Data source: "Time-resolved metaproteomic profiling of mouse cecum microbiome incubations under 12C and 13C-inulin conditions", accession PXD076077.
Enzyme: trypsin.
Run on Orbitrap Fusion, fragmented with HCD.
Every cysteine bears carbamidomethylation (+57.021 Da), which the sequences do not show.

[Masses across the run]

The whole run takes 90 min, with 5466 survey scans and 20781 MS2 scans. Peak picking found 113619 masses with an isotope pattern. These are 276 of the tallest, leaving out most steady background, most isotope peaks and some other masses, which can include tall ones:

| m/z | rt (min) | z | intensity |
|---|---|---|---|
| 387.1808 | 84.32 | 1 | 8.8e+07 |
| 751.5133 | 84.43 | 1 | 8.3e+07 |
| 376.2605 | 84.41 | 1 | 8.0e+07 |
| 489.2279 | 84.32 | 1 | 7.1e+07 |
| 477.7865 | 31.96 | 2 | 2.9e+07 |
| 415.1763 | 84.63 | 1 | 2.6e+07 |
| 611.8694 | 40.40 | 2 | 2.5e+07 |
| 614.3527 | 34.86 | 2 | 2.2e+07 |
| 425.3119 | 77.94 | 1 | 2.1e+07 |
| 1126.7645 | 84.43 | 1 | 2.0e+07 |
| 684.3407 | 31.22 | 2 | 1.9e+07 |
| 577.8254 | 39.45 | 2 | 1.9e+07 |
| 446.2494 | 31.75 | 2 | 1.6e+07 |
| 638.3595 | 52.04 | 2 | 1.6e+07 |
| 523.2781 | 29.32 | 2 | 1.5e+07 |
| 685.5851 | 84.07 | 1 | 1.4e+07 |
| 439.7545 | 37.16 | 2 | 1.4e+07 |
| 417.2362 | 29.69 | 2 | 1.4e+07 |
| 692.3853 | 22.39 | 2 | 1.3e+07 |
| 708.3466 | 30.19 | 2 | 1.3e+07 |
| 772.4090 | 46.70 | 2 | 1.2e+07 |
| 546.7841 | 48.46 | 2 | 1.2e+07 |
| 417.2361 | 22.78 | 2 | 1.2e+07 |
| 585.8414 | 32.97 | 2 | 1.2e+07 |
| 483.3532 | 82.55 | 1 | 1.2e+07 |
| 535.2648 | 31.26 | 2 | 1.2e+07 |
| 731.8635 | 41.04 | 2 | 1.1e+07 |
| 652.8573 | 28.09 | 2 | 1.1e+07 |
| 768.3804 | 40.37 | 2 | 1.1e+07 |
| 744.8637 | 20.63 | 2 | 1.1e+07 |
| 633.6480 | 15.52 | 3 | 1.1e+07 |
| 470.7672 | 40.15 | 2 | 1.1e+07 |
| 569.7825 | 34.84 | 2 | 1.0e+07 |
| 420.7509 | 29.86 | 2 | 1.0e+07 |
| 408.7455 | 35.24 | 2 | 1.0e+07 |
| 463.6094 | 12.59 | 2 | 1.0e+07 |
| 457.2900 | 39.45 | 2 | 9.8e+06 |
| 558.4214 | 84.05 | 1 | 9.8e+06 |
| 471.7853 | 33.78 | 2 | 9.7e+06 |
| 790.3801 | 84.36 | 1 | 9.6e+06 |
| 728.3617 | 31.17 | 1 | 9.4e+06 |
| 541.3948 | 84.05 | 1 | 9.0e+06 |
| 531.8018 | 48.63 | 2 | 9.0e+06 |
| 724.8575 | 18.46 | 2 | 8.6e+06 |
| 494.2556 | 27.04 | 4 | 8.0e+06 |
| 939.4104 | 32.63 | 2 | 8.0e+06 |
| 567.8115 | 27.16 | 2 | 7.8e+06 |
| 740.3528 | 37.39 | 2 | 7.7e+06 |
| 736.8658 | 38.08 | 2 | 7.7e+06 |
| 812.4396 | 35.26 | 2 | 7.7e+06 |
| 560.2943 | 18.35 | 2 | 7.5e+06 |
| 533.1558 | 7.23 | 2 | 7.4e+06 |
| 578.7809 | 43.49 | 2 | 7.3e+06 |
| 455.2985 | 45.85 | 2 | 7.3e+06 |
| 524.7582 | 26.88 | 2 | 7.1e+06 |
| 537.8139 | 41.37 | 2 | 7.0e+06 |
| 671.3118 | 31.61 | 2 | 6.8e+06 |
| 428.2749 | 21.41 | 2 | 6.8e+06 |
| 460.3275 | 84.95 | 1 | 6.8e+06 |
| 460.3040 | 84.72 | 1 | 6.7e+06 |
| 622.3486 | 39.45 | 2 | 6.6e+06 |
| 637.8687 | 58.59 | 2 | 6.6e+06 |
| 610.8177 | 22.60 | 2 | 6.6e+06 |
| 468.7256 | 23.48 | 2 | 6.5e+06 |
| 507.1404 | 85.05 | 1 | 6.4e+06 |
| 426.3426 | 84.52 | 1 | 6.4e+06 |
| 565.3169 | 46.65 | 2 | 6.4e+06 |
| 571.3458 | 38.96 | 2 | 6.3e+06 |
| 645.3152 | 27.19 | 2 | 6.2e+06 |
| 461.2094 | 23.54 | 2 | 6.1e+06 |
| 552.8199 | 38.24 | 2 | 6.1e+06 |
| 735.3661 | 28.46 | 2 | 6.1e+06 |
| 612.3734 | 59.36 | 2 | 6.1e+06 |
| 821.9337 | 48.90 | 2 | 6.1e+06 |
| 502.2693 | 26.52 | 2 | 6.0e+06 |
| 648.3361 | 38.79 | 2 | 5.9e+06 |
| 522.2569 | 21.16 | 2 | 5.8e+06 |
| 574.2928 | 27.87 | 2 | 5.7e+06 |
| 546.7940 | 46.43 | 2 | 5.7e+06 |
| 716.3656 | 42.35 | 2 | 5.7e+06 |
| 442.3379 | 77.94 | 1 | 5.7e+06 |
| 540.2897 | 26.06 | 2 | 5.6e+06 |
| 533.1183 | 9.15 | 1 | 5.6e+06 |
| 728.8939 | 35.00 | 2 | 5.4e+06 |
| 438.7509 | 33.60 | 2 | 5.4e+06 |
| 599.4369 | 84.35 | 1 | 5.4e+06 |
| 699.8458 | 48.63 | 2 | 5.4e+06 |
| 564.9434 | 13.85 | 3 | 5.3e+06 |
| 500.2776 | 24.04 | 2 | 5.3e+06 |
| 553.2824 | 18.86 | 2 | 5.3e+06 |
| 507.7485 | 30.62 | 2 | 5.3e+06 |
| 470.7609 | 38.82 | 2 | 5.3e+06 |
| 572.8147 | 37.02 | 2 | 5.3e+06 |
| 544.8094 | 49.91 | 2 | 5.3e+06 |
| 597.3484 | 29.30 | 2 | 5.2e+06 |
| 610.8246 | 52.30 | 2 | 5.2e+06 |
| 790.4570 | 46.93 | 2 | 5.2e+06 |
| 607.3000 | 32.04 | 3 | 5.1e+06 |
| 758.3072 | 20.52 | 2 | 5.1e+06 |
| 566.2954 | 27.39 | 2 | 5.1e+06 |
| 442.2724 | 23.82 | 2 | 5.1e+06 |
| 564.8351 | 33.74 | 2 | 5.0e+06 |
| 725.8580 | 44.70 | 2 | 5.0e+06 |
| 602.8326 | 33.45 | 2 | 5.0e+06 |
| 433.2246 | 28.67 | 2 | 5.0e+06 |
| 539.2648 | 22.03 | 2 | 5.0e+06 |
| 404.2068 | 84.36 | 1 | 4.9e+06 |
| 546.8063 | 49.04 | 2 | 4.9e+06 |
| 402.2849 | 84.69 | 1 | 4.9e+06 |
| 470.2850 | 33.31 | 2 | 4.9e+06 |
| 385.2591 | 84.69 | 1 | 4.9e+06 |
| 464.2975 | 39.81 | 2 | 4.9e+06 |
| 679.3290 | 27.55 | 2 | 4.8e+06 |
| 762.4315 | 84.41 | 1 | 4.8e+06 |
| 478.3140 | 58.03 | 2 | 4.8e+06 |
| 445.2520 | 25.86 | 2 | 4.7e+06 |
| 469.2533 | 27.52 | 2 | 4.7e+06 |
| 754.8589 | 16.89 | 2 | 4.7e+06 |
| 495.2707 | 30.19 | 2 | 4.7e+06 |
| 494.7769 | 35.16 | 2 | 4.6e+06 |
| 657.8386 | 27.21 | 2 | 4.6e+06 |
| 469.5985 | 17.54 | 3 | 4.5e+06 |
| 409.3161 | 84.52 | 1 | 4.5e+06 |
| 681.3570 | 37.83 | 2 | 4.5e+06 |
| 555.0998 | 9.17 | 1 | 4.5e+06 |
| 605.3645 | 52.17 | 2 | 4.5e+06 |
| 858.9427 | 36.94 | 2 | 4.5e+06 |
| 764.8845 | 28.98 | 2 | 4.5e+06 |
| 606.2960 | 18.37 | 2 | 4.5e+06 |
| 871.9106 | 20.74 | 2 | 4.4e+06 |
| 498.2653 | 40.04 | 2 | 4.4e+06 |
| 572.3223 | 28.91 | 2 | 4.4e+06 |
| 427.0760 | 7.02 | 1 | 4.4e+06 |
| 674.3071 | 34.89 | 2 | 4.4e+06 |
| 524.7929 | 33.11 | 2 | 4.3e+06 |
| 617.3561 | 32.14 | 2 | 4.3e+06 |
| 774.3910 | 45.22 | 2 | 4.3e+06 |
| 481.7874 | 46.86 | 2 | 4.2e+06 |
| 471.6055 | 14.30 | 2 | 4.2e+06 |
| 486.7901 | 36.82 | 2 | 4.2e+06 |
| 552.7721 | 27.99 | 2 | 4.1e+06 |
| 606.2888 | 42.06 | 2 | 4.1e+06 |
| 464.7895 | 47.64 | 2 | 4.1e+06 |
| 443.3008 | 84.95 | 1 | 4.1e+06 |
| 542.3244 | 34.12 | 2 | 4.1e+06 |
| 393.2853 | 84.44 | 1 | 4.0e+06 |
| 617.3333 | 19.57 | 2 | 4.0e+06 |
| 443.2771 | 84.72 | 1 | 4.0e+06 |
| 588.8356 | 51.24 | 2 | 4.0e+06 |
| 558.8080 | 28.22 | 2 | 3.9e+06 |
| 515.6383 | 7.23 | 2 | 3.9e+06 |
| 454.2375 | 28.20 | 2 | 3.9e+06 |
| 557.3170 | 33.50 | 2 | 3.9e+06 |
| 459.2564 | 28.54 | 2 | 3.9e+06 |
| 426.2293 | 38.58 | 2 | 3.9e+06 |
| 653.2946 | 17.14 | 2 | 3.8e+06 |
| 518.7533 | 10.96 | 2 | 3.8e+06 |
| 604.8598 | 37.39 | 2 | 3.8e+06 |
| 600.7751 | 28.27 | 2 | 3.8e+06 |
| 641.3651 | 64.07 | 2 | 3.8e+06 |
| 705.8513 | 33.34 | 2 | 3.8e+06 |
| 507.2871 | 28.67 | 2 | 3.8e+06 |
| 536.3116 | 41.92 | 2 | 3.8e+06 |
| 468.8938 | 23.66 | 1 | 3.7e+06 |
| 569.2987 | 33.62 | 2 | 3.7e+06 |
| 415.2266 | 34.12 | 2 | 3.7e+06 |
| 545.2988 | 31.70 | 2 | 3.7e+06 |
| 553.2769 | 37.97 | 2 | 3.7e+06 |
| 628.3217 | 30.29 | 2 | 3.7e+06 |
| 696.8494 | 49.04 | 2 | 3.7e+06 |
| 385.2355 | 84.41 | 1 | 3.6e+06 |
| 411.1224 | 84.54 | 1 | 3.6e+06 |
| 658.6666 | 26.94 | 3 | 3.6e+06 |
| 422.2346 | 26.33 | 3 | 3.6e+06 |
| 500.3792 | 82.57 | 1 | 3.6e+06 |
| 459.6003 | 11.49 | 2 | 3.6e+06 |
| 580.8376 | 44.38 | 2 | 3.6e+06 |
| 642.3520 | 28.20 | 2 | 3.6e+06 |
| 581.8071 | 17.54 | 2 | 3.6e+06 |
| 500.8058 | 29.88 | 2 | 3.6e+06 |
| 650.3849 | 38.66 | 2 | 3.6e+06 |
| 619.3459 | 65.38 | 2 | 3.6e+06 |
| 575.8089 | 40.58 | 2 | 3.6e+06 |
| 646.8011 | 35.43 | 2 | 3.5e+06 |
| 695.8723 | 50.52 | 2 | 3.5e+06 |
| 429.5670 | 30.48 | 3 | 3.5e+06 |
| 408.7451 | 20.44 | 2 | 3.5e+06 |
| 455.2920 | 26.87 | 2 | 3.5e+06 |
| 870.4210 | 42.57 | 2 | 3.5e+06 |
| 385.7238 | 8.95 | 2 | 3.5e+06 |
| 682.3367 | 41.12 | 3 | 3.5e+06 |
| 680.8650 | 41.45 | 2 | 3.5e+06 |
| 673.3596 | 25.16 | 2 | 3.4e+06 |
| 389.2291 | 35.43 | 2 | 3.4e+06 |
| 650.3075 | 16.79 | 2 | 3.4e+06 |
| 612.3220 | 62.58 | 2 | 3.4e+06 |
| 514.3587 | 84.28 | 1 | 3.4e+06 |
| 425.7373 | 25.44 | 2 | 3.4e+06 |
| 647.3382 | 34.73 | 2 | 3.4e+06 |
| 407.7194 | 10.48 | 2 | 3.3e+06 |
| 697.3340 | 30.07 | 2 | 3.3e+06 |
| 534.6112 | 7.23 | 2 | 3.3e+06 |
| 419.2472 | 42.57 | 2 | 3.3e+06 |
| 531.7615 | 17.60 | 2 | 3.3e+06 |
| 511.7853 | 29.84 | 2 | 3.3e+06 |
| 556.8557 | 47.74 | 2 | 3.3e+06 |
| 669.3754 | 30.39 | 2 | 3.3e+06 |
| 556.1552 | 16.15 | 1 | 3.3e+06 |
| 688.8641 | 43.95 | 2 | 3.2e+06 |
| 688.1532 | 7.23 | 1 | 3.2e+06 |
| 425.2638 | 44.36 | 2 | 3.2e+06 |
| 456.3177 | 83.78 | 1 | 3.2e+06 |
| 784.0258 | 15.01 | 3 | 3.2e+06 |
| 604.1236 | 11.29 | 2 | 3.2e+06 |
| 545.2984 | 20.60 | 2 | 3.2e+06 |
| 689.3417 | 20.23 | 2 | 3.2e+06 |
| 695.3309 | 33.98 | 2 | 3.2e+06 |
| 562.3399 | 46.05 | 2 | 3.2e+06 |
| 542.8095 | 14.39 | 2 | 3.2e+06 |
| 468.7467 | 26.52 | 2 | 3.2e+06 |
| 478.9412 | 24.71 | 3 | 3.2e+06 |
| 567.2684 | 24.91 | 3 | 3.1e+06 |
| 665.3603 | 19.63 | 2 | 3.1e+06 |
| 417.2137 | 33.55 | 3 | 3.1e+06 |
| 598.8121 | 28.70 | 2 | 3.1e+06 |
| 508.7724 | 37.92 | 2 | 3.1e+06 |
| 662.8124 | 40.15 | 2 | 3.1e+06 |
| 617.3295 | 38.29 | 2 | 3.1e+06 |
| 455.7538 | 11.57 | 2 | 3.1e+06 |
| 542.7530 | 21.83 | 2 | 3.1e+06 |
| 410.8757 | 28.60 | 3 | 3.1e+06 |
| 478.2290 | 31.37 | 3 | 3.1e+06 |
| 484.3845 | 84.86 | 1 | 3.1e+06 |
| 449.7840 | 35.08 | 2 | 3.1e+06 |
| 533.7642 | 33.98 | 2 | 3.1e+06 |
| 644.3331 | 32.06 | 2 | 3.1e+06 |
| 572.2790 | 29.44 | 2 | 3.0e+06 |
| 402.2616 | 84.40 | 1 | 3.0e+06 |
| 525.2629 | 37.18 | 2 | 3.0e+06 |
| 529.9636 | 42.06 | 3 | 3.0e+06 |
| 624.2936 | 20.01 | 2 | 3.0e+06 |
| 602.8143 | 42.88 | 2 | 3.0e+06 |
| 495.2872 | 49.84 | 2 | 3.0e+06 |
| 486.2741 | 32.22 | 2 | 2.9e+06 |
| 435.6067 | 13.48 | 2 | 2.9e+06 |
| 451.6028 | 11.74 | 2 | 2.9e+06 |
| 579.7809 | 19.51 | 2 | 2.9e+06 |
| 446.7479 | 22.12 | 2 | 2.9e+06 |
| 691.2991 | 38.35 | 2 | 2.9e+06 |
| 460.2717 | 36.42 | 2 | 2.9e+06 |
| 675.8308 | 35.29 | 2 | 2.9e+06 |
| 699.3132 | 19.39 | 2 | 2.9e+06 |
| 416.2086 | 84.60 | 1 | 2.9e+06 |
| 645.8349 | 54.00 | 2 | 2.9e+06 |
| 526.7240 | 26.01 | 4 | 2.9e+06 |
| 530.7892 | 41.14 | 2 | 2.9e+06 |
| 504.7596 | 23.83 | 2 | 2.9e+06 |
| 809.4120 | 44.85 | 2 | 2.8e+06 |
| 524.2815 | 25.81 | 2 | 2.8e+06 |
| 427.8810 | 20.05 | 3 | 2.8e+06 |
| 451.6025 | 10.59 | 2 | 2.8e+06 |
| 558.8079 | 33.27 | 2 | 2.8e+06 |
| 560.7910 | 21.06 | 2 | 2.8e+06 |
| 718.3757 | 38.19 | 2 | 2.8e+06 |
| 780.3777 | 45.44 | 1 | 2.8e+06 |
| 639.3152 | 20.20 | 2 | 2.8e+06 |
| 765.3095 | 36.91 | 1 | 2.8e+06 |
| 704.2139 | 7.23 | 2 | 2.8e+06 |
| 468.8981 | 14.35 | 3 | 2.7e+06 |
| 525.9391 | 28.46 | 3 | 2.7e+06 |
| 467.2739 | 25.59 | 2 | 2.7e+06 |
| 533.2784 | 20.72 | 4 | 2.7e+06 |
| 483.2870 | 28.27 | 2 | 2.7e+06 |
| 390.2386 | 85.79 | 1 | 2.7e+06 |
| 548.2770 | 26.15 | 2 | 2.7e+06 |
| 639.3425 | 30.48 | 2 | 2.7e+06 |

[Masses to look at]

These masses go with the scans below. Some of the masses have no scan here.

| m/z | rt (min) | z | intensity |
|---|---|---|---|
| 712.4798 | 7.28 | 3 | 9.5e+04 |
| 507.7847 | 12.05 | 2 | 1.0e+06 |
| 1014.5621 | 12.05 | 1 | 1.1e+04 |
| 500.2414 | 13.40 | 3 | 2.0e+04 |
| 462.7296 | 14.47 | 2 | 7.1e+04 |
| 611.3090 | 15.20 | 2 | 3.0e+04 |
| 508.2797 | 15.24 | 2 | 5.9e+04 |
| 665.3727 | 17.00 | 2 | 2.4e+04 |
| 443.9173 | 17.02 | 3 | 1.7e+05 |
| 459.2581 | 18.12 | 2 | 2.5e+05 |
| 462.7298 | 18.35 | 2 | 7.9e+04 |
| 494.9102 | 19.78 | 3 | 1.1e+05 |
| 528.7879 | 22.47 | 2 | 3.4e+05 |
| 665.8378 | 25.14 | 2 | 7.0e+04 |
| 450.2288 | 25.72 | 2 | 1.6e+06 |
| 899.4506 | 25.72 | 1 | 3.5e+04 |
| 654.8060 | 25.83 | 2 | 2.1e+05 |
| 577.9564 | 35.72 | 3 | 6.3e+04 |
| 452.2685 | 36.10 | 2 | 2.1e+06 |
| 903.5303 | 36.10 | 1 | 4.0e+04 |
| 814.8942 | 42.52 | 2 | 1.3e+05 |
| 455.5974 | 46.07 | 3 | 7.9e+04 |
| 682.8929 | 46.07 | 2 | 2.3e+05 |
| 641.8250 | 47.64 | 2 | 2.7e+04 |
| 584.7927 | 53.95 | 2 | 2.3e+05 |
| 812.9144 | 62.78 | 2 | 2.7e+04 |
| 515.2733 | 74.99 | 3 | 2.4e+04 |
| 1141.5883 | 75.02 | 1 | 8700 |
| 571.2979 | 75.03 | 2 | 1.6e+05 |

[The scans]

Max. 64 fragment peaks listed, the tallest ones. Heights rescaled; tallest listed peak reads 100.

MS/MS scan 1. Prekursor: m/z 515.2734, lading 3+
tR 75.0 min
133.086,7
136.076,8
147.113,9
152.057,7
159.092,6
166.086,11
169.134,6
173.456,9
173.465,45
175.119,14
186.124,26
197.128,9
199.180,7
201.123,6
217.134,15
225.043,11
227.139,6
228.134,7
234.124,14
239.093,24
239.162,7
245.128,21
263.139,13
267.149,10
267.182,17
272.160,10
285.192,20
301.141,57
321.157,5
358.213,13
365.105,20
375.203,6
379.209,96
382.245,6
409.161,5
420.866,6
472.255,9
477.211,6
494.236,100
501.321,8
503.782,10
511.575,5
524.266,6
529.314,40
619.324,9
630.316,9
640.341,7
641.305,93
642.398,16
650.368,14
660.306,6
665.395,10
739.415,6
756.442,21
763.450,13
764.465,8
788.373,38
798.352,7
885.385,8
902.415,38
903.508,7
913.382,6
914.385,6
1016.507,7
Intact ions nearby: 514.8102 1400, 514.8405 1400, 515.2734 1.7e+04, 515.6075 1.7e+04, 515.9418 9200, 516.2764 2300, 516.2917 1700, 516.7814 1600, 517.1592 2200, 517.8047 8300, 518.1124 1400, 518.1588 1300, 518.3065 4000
Likeliest peptide: GKVPFLNFFDGFR
Confidence: moderate, 80%
Could also be: GKVPFINFFDGFR [very low, 15%]
Assigned peaks, assuming the first: y1 at 175.119 | y3 at 379.209 | y4 at 494.236 | y5 at 641.305 | y5++ at 321.157 | y6 at 788.373 | y7 at 902.415 | y10++ at 630.316 | b2 at 186.124 | b3 at 285.192 | b4 at 382.245 | b5 at 529.314 | b6 at 642.398 | b7 at 756.442 | b8 at 903.508 | y4-NH3 at 477.211 | y7-NH3 at 885.385 | b3-H2O at 267.182 | b7-NH3 at 739.415 | a5 at 501.321 | internal-VP-CO at 169.134 | internal-VP at 197.128 | internal-PF-CO at 217.134 | internal-LN at 228.134 | internal-PF at 245.128 | internal-PFL at 358.213 | internal-FLN at 375.203 | internal-PFLN at 472.255 | internal-PFLNF at 619.324

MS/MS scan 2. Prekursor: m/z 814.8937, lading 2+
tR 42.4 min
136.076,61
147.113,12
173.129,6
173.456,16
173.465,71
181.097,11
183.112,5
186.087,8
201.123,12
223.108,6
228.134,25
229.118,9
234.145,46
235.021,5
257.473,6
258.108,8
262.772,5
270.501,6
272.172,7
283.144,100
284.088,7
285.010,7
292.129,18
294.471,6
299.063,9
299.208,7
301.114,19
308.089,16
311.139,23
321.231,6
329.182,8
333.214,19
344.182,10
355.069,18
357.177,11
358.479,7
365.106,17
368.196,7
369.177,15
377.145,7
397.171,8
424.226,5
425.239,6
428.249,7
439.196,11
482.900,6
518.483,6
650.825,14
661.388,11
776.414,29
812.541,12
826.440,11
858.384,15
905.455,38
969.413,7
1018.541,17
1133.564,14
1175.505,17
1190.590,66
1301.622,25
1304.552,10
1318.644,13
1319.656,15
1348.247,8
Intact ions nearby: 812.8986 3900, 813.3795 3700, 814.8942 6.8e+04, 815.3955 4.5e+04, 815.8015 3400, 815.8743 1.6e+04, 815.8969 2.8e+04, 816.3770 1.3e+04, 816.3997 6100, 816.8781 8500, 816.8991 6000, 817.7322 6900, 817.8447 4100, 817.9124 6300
Likeliest peptide: FYQGDIEDTNLVSK
Confidence: very high, 99%
Assigned peaks: y1 at 147.113 | y2 at 234.145 | y3 at 333.214 | y6 at 661.388 | y7 at 776.414 | y8 at 905.455 | y9 at 1018.541 | y10 at 1133.564 | y11 at 1190.590 | y12 at 1318.644 | b2 at 311.139 | b3 at 439.196 | y12-NH3 at 1301.622 | y12-H2O++ at 650.825 | a2 at 283.144 | internal-QG at 186.087 | internal-DI-CO at 201.123 | internal-NL at 228.134 | internal-DI at 229.118 | internal-YQ at 292.129 | internal-QGD at 301.114 | internal-TNL at 329.182 | internal-TNLV at 428.249 | Y immonium at 136.076 | y12 isotope at 1319.656

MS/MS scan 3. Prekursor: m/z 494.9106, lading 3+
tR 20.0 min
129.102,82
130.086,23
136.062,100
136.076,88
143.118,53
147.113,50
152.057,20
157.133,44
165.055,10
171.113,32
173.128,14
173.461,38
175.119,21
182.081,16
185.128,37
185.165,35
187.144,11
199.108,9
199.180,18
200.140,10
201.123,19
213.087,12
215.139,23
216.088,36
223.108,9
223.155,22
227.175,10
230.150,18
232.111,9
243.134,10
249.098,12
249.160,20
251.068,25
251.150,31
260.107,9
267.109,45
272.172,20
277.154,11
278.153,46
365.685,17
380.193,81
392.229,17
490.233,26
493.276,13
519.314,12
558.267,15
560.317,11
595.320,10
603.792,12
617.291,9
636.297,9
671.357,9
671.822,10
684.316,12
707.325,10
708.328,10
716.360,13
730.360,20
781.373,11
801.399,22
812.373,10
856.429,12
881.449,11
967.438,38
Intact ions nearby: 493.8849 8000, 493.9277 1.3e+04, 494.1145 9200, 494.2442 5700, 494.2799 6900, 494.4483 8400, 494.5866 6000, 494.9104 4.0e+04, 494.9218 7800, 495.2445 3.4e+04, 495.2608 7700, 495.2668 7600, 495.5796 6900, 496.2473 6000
Likeliest peptide: HIGSYLQGHPDMK
Confidence: very high, 99%
Assigned peaks: y1 at 147.113 | y2 at 278.153 | y4 at 490.233 | y6 at 684.316 | y7 at 812.373 | b2 at 251.150 | b5 at 558.267 | b6 at 671.357 | b8 at 856.429 | y1-H2O at 129.102 | y1-NH3 at 130.086 | a2 at 223.155 | Y immonium at 136.076

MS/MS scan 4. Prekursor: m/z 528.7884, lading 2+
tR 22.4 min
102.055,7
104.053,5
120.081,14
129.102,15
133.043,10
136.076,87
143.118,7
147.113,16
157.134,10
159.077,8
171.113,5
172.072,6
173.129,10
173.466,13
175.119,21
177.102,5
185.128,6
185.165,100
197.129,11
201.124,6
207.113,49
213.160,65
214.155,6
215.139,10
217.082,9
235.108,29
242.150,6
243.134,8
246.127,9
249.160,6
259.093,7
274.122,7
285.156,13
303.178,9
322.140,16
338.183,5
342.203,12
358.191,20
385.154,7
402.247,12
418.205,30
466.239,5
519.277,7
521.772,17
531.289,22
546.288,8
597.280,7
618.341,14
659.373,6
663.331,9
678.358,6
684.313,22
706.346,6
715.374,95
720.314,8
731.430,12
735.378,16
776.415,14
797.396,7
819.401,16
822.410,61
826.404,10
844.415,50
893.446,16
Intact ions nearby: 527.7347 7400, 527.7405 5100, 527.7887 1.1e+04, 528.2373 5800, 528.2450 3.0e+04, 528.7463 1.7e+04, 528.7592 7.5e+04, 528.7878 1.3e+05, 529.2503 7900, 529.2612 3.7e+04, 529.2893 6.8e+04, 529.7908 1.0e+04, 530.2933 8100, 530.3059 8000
Likeliest peptide: VIEPSLGADR
Confidence: very high, 99%
Assigned peaks: y1 at 175.119 | y4 at 418.205 | y5 at 531.289 | y7 at 715.374 | y7++ at 358.191 | y8 at 844.415 | b2 at 213.160 | b3 at 342.203 | y8-H2O at 826.404 | a2 at 185.165 | internal-LGA at 242.150 | E immonium at 102.055

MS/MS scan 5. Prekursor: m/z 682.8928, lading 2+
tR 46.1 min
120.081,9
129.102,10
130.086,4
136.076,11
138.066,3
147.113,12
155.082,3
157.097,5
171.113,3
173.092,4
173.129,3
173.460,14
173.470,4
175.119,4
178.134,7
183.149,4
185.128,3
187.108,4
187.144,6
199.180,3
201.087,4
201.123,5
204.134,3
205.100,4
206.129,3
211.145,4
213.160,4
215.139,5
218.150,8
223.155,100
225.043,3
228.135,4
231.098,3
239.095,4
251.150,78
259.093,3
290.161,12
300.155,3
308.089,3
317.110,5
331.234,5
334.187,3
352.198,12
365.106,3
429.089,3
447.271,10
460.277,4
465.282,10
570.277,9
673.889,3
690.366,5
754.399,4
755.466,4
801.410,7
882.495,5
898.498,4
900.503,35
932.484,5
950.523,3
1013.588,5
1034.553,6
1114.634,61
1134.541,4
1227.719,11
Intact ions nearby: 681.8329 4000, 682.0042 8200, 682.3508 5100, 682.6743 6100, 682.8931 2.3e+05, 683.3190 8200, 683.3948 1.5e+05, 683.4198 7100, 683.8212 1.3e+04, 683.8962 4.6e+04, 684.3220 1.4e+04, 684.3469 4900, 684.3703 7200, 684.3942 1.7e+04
Likeliest peptide: HITLPLTEELAK
Confidence: very high, 99%
Assigned peaks: y1 at 147.113 | y2 at 218.150 | y3 at 331.234 | y4 at 460.277 | y6 at 690.366 | y8 at 900.503 | y9 at 1013.588 | y10 at 1114.634 | y11 at 1227.719 | b2 at 251.150 | b3 at 352.198 | b4 at 465.282 | b9 at 1034.553 | y1-H2O at 129.102 | y1-NH3 at 130.086 | y2-NH3 at 201.123 | y8-H2O at 882.495 | b3-H2O at 334.187 | b4-H2O at 447.271 | a2 at 223.155 | precursor-H2O++ at 673.889 | internal-LP-CO at 183.149 | internal-LA at 185.128 | internal-IT-CO at 187.144 | internal-LP at 211.145 | internal-IT at 215.139 | internal-TE at 231.098 | internal-EE at 259.093 | internal-PLTEE at 570.277

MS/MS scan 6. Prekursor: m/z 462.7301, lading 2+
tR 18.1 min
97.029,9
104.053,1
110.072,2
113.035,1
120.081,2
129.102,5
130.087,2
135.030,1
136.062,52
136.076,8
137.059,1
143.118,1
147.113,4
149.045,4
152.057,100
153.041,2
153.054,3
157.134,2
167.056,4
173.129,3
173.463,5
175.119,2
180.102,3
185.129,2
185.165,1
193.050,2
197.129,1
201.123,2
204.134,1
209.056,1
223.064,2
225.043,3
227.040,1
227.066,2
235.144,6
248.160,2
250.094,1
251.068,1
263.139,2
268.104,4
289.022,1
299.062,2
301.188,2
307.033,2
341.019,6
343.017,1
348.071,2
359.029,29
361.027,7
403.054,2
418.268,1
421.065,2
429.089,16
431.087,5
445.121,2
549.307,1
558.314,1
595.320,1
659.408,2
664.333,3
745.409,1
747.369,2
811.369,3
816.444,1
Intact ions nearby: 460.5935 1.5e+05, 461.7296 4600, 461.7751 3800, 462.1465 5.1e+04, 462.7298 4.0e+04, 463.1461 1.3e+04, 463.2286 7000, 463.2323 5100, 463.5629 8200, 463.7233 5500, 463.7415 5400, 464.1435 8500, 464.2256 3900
Likeliest peptide: IM[Oxidation]DMGITK
Confidence: high, 85%
Assigned peaks: y1 at 147.113 | y2 at 248.160 | y4 at 418.268 | y5 at 549.307 | y6 at 664.333 | y7 at 811.369 | y1-H2O at 129.102 | y1-NH3 at 130.087 | y4-NH3++ at 201.123 | y7-CH4SO at 747.369 | b2-CH4SO at 197.129 | M immonium at 104.053

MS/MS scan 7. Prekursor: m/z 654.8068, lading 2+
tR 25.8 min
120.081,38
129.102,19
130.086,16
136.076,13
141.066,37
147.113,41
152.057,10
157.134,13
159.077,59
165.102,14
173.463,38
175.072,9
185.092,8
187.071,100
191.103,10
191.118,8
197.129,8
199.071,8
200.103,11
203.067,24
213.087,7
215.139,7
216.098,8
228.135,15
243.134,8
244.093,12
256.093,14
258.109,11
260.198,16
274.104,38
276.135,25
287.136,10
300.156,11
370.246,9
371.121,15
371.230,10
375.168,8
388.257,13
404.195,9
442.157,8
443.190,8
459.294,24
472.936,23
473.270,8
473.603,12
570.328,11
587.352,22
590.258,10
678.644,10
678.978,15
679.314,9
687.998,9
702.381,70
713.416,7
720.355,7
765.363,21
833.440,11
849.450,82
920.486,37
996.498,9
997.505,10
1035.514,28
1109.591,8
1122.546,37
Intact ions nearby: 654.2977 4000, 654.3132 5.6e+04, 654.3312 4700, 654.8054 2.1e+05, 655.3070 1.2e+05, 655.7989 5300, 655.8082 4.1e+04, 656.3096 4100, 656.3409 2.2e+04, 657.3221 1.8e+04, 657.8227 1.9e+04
Likeliest peptide: GESDAFDQAQIK
Confidence: very high, 99%
Assigned peaks: y1 at 147.113 | y2 at 260.198 | y3 at 388.257 | y4 at 459.294 | y5 at 587.352 | y6 at 702.381 | y7 at 849.450 | y8 at 920.486 | y9 at 1035.514 | y10 at 1122.546 | b2 at 187.071 | b3 at 274.104 | y1-H2O at 129.102 | y1-NH3 at 130.086 | y3-H2O at 370.246 | y3-NH3 at 371.230 | y5-NH3 at 570.328 | b3-H2O at 256.093 | b4-H2O at 371.121 | b5-H2O at 442.157 | a2 at 159.077 | internal-SD-CO at 175.072 | internal-QA at 200.103 | internal-SD at 203.067 | internal-DQ-CO at 216.098 | internal-DQ at 244.093 | internal-DQAQ at 443.190 | F immonium at 120.081

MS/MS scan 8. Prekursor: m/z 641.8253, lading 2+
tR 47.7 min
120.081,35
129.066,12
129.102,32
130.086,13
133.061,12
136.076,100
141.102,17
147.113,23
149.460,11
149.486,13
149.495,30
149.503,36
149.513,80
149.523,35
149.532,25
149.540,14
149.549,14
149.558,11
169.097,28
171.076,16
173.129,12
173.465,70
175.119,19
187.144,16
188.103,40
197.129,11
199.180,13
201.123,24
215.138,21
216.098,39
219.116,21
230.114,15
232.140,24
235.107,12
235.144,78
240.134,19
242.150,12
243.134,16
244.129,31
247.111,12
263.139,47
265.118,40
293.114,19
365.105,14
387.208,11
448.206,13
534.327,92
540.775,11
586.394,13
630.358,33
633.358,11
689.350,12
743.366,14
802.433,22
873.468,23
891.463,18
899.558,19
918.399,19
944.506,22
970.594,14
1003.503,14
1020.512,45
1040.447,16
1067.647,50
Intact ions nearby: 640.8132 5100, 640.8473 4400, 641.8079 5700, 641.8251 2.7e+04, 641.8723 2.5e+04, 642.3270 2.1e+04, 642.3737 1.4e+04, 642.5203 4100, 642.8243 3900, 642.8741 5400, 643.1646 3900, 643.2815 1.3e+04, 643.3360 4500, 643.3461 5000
Likeliest peptide: YVENFGLIDGR
Confidence: moderate, 65%
Assigned peaks: y1 at 175.119 | y2 at 232.140 | y6 at 630.358 | y8 at 891.463 | y9 at 1020.512 | b2 at 263.139 | a2 at 235.144 | F immonium at 120.081 | Y immonium at 136.076

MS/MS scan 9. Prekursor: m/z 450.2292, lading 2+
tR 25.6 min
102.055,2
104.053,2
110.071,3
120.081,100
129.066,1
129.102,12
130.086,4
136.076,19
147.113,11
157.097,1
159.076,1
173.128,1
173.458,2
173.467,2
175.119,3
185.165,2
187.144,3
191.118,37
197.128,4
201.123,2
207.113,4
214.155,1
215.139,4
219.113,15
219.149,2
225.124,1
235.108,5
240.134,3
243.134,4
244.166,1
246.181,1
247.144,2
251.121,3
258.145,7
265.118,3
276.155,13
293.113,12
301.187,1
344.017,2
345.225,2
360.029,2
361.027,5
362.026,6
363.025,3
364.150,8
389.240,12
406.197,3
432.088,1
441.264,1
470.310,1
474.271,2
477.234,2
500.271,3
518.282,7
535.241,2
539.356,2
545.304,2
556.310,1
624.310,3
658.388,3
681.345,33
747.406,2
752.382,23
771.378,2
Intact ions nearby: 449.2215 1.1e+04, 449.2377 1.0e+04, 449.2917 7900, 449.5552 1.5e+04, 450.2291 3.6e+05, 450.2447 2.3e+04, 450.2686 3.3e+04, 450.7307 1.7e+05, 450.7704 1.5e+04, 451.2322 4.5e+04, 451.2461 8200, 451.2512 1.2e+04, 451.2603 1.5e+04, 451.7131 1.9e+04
Likeliest peptide: FAYEIEK
Confidence: high, 95%
Assigned peaks: y1 at 147.113 | y2 at 276.155 | y3 at 389.240 | y4 at 518.282 | y5 at 681.345 | y6 at 752.382 | b2 at 219.113 | y1-H2O at 129.102 | y1-NH3 at 130.086 | y2-H2O at 258.145 | y4-H2O at 500.271 | a2 at 191.118 | internal-AY-CO at 207.113 | internal-EI-CO at 215.139 | internal-EI-H2O at 225.124 | internal-AY at 235.108 | internal-EI at 243.134 | internal-YE-CO at 265.118 | internal-YE at 293.113 | internal-AYE at 364.150 | internal-YEI at 406.197 | internal-AYEI at 477.234 | internal-YEIE at 535.241 | E immonium at 102.055 | F immonium at 120.081 | Y immonium at 136.076

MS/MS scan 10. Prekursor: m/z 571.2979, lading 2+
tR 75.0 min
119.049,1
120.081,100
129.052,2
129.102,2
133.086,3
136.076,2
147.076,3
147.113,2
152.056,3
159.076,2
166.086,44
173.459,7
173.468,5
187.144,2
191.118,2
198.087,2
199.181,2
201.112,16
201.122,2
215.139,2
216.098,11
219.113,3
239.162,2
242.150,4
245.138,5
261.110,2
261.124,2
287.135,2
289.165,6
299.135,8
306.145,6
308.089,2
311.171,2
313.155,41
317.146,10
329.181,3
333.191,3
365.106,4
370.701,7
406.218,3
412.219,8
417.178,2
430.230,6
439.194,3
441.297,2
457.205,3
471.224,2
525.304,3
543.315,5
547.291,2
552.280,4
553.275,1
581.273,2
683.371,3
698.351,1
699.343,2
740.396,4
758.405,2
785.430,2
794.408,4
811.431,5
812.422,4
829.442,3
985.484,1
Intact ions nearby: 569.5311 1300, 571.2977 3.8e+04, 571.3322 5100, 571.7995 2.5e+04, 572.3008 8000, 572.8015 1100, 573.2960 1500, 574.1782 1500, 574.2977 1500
Likeliest peptide: TNTILQSAFF
Confidence: very high, 99%
Assigned peaks: y1 at 166.086 | y2 at 313.155 | y4 at 471.224 | b2 at 216.098 | b3 at 317.146 | b4 at 430.230 | b5 at 543.315 | b7 at 758.405 | b8 at 829.442 | y5-H2O at 581.273 | b2-H2O at 198.087 | b3-H2O at 299.135 | b4-H2O at 412.219 | b5-H2O at 525.304 | b7-H2O at 740.396 | b8-H2O at 811.431 | b8-NH3 at 812.422 | internal-SA at 159.076 | internal-TI-CO at 187.144 | internal-AF-CO at 191.118 | internal-TI at 215.139 | internal-AF at 219.113 | internal-LQ at 242.150 | internal-QSA at 287.135 | internal-SAF at 306.145 | internal-NTI-H2O at 311.171 | internal-NTI at 329.181 | F immonium at 120.081

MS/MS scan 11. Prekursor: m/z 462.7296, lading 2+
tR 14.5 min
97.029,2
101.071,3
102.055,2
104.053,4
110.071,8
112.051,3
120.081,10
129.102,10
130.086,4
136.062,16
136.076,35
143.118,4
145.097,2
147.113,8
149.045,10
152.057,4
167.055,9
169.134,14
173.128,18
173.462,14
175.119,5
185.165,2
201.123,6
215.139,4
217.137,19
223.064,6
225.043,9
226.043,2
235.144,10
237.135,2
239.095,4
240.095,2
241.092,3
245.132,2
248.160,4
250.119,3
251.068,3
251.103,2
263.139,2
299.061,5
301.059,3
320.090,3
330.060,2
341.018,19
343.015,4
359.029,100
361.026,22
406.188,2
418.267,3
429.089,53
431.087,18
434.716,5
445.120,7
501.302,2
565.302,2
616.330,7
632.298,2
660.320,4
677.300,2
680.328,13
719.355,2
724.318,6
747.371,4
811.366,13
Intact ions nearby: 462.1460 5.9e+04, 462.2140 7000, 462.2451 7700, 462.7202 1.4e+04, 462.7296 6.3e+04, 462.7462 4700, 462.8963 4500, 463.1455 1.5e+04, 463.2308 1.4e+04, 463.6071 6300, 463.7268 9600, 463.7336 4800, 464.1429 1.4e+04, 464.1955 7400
The same precursor as scan 6, but 4 min earlier. A modification may sit on another residue here, which would move the fragments between the two sites. Shared peaks include that scan's y1, y2, y4 and y7.
Likeliest peptide: IMDM[Oxidation]GITK
Confidence: high, 85%
Assigned peaks: y1 at 147.113 | y2 at 248.160 | y4 at 418.267 | y5 at 565.302 | y6 at 680.328 | y7 at 811.366 | y7++ at 406.188 | b2 at 245.132 | b6 at 677.300 | y1-H2O at 129.102 | y1-NH3 at 130.086 | y4-NH3++ at 201.123 | y5-CH4SO at 501.302 | y6-CH4SO at 616.330 | y7-CH4SO at 747.371 | a2 at 217.137 | M immonium at 104.053

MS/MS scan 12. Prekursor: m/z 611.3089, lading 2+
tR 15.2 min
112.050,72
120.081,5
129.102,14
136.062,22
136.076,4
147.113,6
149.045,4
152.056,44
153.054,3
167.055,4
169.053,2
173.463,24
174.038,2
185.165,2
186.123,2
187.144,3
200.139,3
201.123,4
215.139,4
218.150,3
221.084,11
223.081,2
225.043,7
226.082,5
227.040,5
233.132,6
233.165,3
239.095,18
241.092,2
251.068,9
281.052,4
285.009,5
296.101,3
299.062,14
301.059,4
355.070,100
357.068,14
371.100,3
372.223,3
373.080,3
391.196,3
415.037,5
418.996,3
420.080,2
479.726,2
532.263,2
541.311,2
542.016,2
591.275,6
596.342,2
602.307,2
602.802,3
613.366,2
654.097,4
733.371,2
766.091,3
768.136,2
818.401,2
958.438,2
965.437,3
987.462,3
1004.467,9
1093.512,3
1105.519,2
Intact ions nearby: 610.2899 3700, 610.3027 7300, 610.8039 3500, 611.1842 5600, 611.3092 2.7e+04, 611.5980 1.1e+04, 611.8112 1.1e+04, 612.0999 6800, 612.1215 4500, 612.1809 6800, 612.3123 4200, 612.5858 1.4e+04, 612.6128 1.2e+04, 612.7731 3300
Likeliest peptide: LTGEQVAESER with an M+3 precursor
Confidence: low, 40%
Assigned peaks: y3 at 391.196 | y5 at 591.275 | y7 at 818.401 | y9 at 1004.467 | y10 at 1105.519 | b2 at 215.139 | a2 at 187.144

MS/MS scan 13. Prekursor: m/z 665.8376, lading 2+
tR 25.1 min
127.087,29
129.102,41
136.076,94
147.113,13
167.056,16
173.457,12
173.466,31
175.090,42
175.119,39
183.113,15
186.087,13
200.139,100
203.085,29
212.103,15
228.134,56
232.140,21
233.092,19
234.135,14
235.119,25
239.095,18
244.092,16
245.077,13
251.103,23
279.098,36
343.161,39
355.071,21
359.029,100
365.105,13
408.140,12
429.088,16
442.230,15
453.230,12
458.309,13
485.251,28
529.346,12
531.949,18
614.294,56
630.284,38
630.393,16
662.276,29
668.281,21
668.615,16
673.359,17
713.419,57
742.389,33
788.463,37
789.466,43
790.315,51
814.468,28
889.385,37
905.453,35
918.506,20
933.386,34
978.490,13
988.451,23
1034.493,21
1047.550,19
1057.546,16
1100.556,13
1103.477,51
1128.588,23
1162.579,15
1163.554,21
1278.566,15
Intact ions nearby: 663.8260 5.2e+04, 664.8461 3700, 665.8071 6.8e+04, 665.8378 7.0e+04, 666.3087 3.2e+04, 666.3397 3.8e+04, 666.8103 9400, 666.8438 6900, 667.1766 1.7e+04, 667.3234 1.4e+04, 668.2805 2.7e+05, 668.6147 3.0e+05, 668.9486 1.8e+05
Likeliest peptide: AMANETPVGLEAK
Confidence: high, 85%
Assigned peaks: y1 at 147.113 | y7 at 713.419 | y8 at 814.468 | y10 at 1057.546 | y11 at 1128.588 | b2 at 203.085 | y1-H2O at 129.102 | y2-H2O at 200.139 | a2 at 175.090

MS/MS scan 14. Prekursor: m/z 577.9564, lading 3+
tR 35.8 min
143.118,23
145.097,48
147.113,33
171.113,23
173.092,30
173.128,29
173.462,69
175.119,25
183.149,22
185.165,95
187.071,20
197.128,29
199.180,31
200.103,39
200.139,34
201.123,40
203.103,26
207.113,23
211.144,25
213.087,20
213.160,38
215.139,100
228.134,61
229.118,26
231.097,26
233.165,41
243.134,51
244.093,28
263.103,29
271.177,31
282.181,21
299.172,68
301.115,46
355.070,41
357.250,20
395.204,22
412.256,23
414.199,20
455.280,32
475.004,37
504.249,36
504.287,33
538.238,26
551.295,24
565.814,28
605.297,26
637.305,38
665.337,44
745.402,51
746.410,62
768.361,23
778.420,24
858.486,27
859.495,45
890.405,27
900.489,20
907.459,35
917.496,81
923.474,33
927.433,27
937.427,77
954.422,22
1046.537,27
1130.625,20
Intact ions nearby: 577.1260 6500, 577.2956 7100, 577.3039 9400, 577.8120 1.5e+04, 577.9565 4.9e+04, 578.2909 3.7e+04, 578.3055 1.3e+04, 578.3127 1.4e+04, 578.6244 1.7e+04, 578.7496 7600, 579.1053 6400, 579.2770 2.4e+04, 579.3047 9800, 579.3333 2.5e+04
Likeliest peptide: TANEGEPDPVDHLPLK
Confidence: very low, 35%
Assigned peaks: y1 at 147.113 | y3 at 357.250 | y10 at 1130.625 | y10++ at 565.814 | b2 at 173.092 | a2 at 145.097

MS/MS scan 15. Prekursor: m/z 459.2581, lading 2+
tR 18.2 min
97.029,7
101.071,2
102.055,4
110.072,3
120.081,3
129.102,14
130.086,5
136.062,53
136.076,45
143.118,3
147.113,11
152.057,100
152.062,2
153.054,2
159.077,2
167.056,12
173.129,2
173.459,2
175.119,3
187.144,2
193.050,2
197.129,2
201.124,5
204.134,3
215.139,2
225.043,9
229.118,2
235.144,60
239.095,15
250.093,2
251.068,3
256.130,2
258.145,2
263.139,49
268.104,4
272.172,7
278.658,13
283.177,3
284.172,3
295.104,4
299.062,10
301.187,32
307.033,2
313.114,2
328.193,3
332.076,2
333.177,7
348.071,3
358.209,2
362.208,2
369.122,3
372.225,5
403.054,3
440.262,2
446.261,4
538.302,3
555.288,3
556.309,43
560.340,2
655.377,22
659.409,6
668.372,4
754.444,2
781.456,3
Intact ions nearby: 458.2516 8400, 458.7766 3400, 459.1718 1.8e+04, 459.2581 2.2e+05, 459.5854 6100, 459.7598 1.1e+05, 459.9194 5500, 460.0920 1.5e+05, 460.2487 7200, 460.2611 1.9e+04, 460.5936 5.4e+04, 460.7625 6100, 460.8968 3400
Likeliest peptide: YVVPSAPGK
Confidence: very high, 99%
Assigned peaks: y1 at 147.113 | y2 at 204.134 | y3 at 301.187 | y4 at 372.225 | y6 at 556.309 | y6++ at 278.658 | y7 at 655.377 | y7++ at 328.193 | y8 at 754.444 | b2 at 263.139 | b3 at 362.208 | y1-H2O at 129.102 | y1-NH3 at 130.086 | y3-H2O at 283.177 | y6-H2O at 538.302 | a2 at 235.144 | internal-SA at 159.077 | internal-VP at 197.129 | internal-PSA at 256.130 | Y immonium at 136.076

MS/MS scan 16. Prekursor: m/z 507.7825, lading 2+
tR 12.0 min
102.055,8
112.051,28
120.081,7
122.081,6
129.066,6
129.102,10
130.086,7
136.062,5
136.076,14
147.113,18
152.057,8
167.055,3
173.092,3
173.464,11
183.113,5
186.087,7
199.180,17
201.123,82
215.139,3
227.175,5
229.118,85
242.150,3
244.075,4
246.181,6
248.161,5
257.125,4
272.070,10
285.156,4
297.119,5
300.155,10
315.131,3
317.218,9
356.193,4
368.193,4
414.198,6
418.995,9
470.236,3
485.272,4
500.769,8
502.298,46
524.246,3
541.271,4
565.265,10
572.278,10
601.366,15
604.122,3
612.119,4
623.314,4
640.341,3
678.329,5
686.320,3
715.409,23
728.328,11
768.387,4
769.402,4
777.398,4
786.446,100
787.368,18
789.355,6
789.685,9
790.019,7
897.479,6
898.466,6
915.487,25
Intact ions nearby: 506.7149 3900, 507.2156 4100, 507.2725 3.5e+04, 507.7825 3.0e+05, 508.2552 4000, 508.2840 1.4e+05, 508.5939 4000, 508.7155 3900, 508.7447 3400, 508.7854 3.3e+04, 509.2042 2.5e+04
Likeliest peptide: VEANVNAGIK
Confidence: very high, 99%
Assigned peaks: y1 at 147.113 | y3 at 317.218 | y5 at 502.298 | y6 at 601.366 | y7 at 715.409 | y8 at 786.446 | y9 at 915.487 | b2 at 229.118 | b3 at 300.155 | b4 at 414.198 | y1-H2O at 129.102 | y1-NH3 at 130.086 | y5-NH3 at 485.272 | y9-H2O at 897.479 | y9-NH3 at 898.466 | a2 at 201.123 | internal-AG at 129.066 | internal-AN at 186.087 | internal-AGI at 242.150 | internal-ANV at 285.156 | internal-EAN-H2O at 297.119 | internal-EAN at 315.131 | internal-NAGI at 356.193 | E immonium at 102.055

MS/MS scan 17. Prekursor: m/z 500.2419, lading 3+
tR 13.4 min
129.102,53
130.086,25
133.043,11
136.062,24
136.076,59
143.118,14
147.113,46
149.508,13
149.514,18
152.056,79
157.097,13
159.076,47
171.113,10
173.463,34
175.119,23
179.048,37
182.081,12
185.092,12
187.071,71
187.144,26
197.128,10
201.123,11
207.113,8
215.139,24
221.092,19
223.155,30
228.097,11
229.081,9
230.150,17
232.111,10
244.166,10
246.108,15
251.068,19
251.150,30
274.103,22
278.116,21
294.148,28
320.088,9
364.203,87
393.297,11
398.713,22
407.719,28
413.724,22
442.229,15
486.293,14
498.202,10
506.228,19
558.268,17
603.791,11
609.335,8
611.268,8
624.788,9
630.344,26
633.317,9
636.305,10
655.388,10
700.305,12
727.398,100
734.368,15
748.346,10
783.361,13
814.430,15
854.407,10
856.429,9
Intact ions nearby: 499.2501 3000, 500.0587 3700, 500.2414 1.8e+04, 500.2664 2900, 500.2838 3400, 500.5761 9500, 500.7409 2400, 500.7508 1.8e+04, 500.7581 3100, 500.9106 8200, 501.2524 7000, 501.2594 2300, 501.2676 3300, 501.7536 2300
Compared with scan 3, this peptide measures about 15.99 Da heavier. Recurring here: scan 3's b2, b5, b8 and y1. Shifted by that mass: scan 3's y2 to 294.148, y4 to 506.228, y6 to 700.305.
Likeliest peptide: HIGSYLQGHPDM[Oxidation]K
Confidence: very high, 99%
Assigned peaks: y1 at 147.113 | y2 at 294.148 | y4 at 506.228 | y6 at 700.305 | y11++ at 624.788 | b2 at 251.150 | b5 at 558.268 | b8 at 856.429 | y1-H2O at 129.102 | y1-NH3 at 130.086 | y2-CH4SO at 230.150 | y4-CH4SO at 442.229 | y6-CH4SO at 636.305 | a2 at 223.155 | Y immonium at 136.076

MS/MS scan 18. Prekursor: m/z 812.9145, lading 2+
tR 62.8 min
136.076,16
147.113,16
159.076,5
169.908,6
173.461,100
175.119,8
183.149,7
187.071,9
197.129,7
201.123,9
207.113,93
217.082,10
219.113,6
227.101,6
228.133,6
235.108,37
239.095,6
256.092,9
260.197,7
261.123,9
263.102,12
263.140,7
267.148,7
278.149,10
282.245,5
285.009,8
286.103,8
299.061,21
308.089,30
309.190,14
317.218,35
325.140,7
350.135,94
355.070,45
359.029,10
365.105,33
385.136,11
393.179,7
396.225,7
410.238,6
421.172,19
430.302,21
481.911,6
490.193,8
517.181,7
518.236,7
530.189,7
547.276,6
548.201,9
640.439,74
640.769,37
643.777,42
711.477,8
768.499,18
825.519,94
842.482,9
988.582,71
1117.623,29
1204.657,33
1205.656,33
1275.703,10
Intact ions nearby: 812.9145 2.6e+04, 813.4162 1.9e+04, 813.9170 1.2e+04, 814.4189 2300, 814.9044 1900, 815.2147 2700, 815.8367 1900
Likeliest peptide: GFDTSEYGGAPLLGLK
Confidence: very high, 99%
Assigned peaks: y1 at 147.113 | y2 at 260.197 | y3 at 317.218 | y4 at 430.302 | y6 at 640.439 | y7 at 711.477 | y8 at 768.499 | y9 at 825.519 | y10 at 988.582 | y11 at 1117.623 | y12 at 1204.657 | b4 at 421.172 | b5-H2O at 490.193 | a4 at 393.179 | internal-EYG at 350.135 | Y immonium at 136.076 | y12 isotope at 1205.656

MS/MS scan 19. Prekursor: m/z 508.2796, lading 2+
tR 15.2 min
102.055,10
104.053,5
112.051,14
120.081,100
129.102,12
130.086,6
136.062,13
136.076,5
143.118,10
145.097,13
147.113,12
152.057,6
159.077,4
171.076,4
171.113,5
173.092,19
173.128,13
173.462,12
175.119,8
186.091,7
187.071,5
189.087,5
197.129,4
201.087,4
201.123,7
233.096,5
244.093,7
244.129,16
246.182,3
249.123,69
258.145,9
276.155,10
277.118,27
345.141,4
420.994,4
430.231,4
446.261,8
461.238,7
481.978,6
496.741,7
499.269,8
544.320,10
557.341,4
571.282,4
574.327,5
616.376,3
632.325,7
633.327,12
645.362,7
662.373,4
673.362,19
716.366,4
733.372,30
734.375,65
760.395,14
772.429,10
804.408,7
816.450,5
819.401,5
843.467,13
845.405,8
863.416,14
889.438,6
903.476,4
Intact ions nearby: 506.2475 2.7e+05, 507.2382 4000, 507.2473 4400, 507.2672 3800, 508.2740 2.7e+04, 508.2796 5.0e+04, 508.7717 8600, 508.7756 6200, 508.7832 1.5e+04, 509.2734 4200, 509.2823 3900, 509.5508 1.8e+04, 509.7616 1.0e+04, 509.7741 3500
Likeliest peptide: TAAVEGLAQR
Confidence: very high, 98%
Assigned peaks: y1 at 175.119 | y5 at 544.320 | y6 at 673.362 | y7 at 772.429 | y8 at 843.467 | b2 at 173.092 | b3 at 244.129 | a2 at 145.097 | E immonium at 102.055

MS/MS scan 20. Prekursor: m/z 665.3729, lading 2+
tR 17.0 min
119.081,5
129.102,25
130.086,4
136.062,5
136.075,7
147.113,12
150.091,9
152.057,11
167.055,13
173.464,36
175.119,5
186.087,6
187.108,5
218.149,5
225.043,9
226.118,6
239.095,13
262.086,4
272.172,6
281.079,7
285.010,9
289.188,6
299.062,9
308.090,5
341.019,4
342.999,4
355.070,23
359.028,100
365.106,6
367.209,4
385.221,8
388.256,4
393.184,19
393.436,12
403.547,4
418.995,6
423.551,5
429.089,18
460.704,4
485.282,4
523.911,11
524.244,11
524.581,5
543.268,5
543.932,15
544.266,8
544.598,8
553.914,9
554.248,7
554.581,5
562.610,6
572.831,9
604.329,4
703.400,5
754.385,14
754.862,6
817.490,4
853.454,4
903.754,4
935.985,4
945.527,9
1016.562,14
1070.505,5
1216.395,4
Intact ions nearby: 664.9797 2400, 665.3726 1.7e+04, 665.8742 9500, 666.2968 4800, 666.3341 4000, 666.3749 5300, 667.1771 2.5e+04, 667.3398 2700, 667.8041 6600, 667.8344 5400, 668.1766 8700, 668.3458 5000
Likeliest peptide: ANKAELVSEVAAK
Confidence: high, 90%
Assigned peaks: y1 at 147.113 | y2 at 218.149 | y3 at 289.188 | y4 at 388.256 | y6 at 604.329 | y7 at 703.400 | y9 at 945.527 | y10 at 1016.562 | y11++ at 572.831 | b2 at 186.087 | b4 at 385.221 | y1-H2O at 129.102 | y1-NH3 at 130.086 | b4-H2O at 367.209

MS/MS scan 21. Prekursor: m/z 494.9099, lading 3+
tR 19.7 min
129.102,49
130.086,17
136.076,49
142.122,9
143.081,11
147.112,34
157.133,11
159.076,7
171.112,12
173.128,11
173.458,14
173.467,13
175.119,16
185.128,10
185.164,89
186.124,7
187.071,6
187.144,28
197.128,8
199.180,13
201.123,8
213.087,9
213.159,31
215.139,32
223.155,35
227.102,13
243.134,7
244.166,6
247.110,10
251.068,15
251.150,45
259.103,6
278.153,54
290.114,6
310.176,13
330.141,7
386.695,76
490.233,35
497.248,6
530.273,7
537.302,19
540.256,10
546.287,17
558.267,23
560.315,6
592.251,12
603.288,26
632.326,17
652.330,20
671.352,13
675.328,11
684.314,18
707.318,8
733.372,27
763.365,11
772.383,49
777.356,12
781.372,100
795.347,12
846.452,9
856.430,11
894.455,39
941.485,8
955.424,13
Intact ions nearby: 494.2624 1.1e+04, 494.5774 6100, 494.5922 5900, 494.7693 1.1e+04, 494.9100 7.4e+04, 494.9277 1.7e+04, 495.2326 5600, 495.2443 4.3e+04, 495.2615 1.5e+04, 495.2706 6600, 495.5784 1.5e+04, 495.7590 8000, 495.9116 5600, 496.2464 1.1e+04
Same precursor as scan 3 and at about the same time. Recurring here: that scan's b2, b5, b6, b8, y1, y2, y4 and y6.
Likeliest peptide: HIGSYLQGHPDMK
Confidence: very high, 99%
Assigned peaks: y1 at 147.112 | y2 at 278.153 | y4 at 490.233 | y6 at 684.314 | b2 at 251.150 | b5 at 558.267 | b6 at 671.352 | b8 at 856.430 | b9++ at 497.248 | b11++ at 603.288 | y1-H2O at 129.102 | y1-NH3 at 130.086 | y7-NH3 at 795.347 | b5-H2O at 540.256 | a2 at 223.155 | a5 at 530.273 | Y immonium at 136.076

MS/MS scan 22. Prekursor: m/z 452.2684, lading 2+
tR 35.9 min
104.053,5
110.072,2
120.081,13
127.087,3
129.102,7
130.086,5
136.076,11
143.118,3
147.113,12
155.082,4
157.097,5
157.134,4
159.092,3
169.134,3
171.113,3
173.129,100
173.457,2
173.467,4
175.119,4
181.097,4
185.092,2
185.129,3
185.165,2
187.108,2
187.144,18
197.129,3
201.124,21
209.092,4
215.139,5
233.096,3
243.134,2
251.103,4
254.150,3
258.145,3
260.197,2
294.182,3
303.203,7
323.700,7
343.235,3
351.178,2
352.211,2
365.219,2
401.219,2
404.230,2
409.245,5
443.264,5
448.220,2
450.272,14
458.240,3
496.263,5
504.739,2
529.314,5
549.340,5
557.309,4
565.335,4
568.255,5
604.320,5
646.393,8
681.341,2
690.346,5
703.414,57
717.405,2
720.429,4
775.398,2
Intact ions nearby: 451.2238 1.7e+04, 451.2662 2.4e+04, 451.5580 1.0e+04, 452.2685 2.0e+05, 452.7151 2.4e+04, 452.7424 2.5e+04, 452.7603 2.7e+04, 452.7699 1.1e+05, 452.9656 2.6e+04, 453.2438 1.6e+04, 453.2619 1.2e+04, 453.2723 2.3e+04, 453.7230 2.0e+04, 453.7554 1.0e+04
Likeliest peptide: SLGPVFGVK
Confidence: very high, 99%
Assigned peaks: y1 at 147.113 | y3 at 303.203 | y4 at 450.272 | y5 at 549.340 | y6 at 646.393 | y6++ at 323.700 | y7 at 703.414 | y7++ at 352.211 | b2 at 201.124 | b3 at 258.145 | y1-H2O at 129.102 | y1-NH3 at 130.086 | a2 at 173.129 | precursor-H2O++ at 443.264 | internal-GP-CO at 127.087 | internal-LG-CO at 143.118 | internal-GP at 155.082 | internal-GV at 157.097 | internal-PV-CO at 169.134 | internal-LG at 171.113 | internal-PV at 197.129 | internal-GPV at 254.150 | internal-GPVF at 401.219 | F immonium at 120.081

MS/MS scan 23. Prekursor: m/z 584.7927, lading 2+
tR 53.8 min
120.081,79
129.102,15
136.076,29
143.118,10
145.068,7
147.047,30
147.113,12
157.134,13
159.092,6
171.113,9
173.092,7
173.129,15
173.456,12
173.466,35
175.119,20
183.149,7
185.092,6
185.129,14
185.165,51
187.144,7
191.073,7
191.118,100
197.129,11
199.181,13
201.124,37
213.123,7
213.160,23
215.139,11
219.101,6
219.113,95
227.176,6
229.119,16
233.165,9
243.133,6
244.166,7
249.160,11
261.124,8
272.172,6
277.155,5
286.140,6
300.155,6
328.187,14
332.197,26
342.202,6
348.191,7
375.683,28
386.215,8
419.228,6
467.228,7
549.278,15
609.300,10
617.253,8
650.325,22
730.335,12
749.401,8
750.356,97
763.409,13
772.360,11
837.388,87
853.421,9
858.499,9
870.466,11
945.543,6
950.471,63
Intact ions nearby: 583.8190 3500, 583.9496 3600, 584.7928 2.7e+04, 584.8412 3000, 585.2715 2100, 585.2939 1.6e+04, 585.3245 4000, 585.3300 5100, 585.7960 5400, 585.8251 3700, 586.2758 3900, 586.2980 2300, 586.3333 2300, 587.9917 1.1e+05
Likeliest peptide: AFLSPWYER
Confidence: very high, 98%
Assigned peaks: y1 at 175.119 | y3 at 467.228 | y5 at 750.356 | y5++ at 375.683 | y6 at 837.388 | y7 at 950.471 | y8++ at 549.278 | b2 at 219.113 | b3 at 332.197 | b4 at 419.228 | a2 at 191.118 | internal-LS-CO at 173.129 | internal-SP at 185.092 | internal-LS at 201.124 | internal-FLS at 348.191 | F immonium at 120.081 | Y immonium at 136.076 | W immonium at 159.092

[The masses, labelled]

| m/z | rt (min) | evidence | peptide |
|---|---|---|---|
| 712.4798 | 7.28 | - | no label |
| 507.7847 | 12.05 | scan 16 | VEANVNAGIK |
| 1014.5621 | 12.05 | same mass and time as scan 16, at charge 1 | VEANVNAGIK |
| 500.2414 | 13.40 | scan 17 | HIGSYLQGHPDM[Oxidation]K |
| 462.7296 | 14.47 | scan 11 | IMDM[Oxidation]GITK |
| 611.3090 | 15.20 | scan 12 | LTGEQVAESER with an M+3 precursor (only a guess) |
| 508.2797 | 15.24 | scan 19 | TAAVEGLAQR |
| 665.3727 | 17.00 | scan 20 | ANKAELVSEVAAK |
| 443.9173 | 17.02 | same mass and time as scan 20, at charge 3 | ANKAELVSEVAAK |
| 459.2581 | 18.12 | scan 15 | YVVPSAPGK |
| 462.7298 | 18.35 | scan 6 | IM[Oxidation]DMGITK |
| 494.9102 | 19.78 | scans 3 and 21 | HIGSYLQGHPDMK |
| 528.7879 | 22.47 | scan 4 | VIEPSLGADR |
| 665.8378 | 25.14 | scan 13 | AMANETPVGLEAK |
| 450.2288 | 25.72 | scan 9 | FAYEIEK |
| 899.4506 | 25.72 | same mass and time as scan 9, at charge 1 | FAYEIEK |
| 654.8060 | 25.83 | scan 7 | GESDAFDQAQIK |
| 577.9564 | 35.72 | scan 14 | TANEGEPDPVDHLPLK (only a guess) |
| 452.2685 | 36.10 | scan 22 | SLGPVFGVK |
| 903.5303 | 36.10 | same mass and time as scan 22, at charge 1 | SLGPVFGVK |
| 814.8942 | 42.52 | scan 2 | FYQGDIEDTNLVSK |
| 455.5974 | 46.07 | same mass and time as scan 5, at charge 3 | HITLPLTEELAK |
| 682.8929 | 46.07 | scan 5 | HITLPLTEELAK |
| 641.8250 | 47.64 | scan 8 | YVENFGLIDGR (uncertain) |
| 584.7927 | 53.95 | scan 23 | AFLSPWYER |
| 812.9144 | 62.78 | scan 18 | GFDTSEYGGAPLLGLK |
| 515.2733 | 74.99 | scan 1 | GKVPFLNFFDGFR (I or L uncertain) |
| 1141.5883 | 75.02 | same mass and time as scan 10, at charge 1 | TNTILQSAFF |
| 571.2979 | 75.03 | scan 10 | TNTILQSAFF |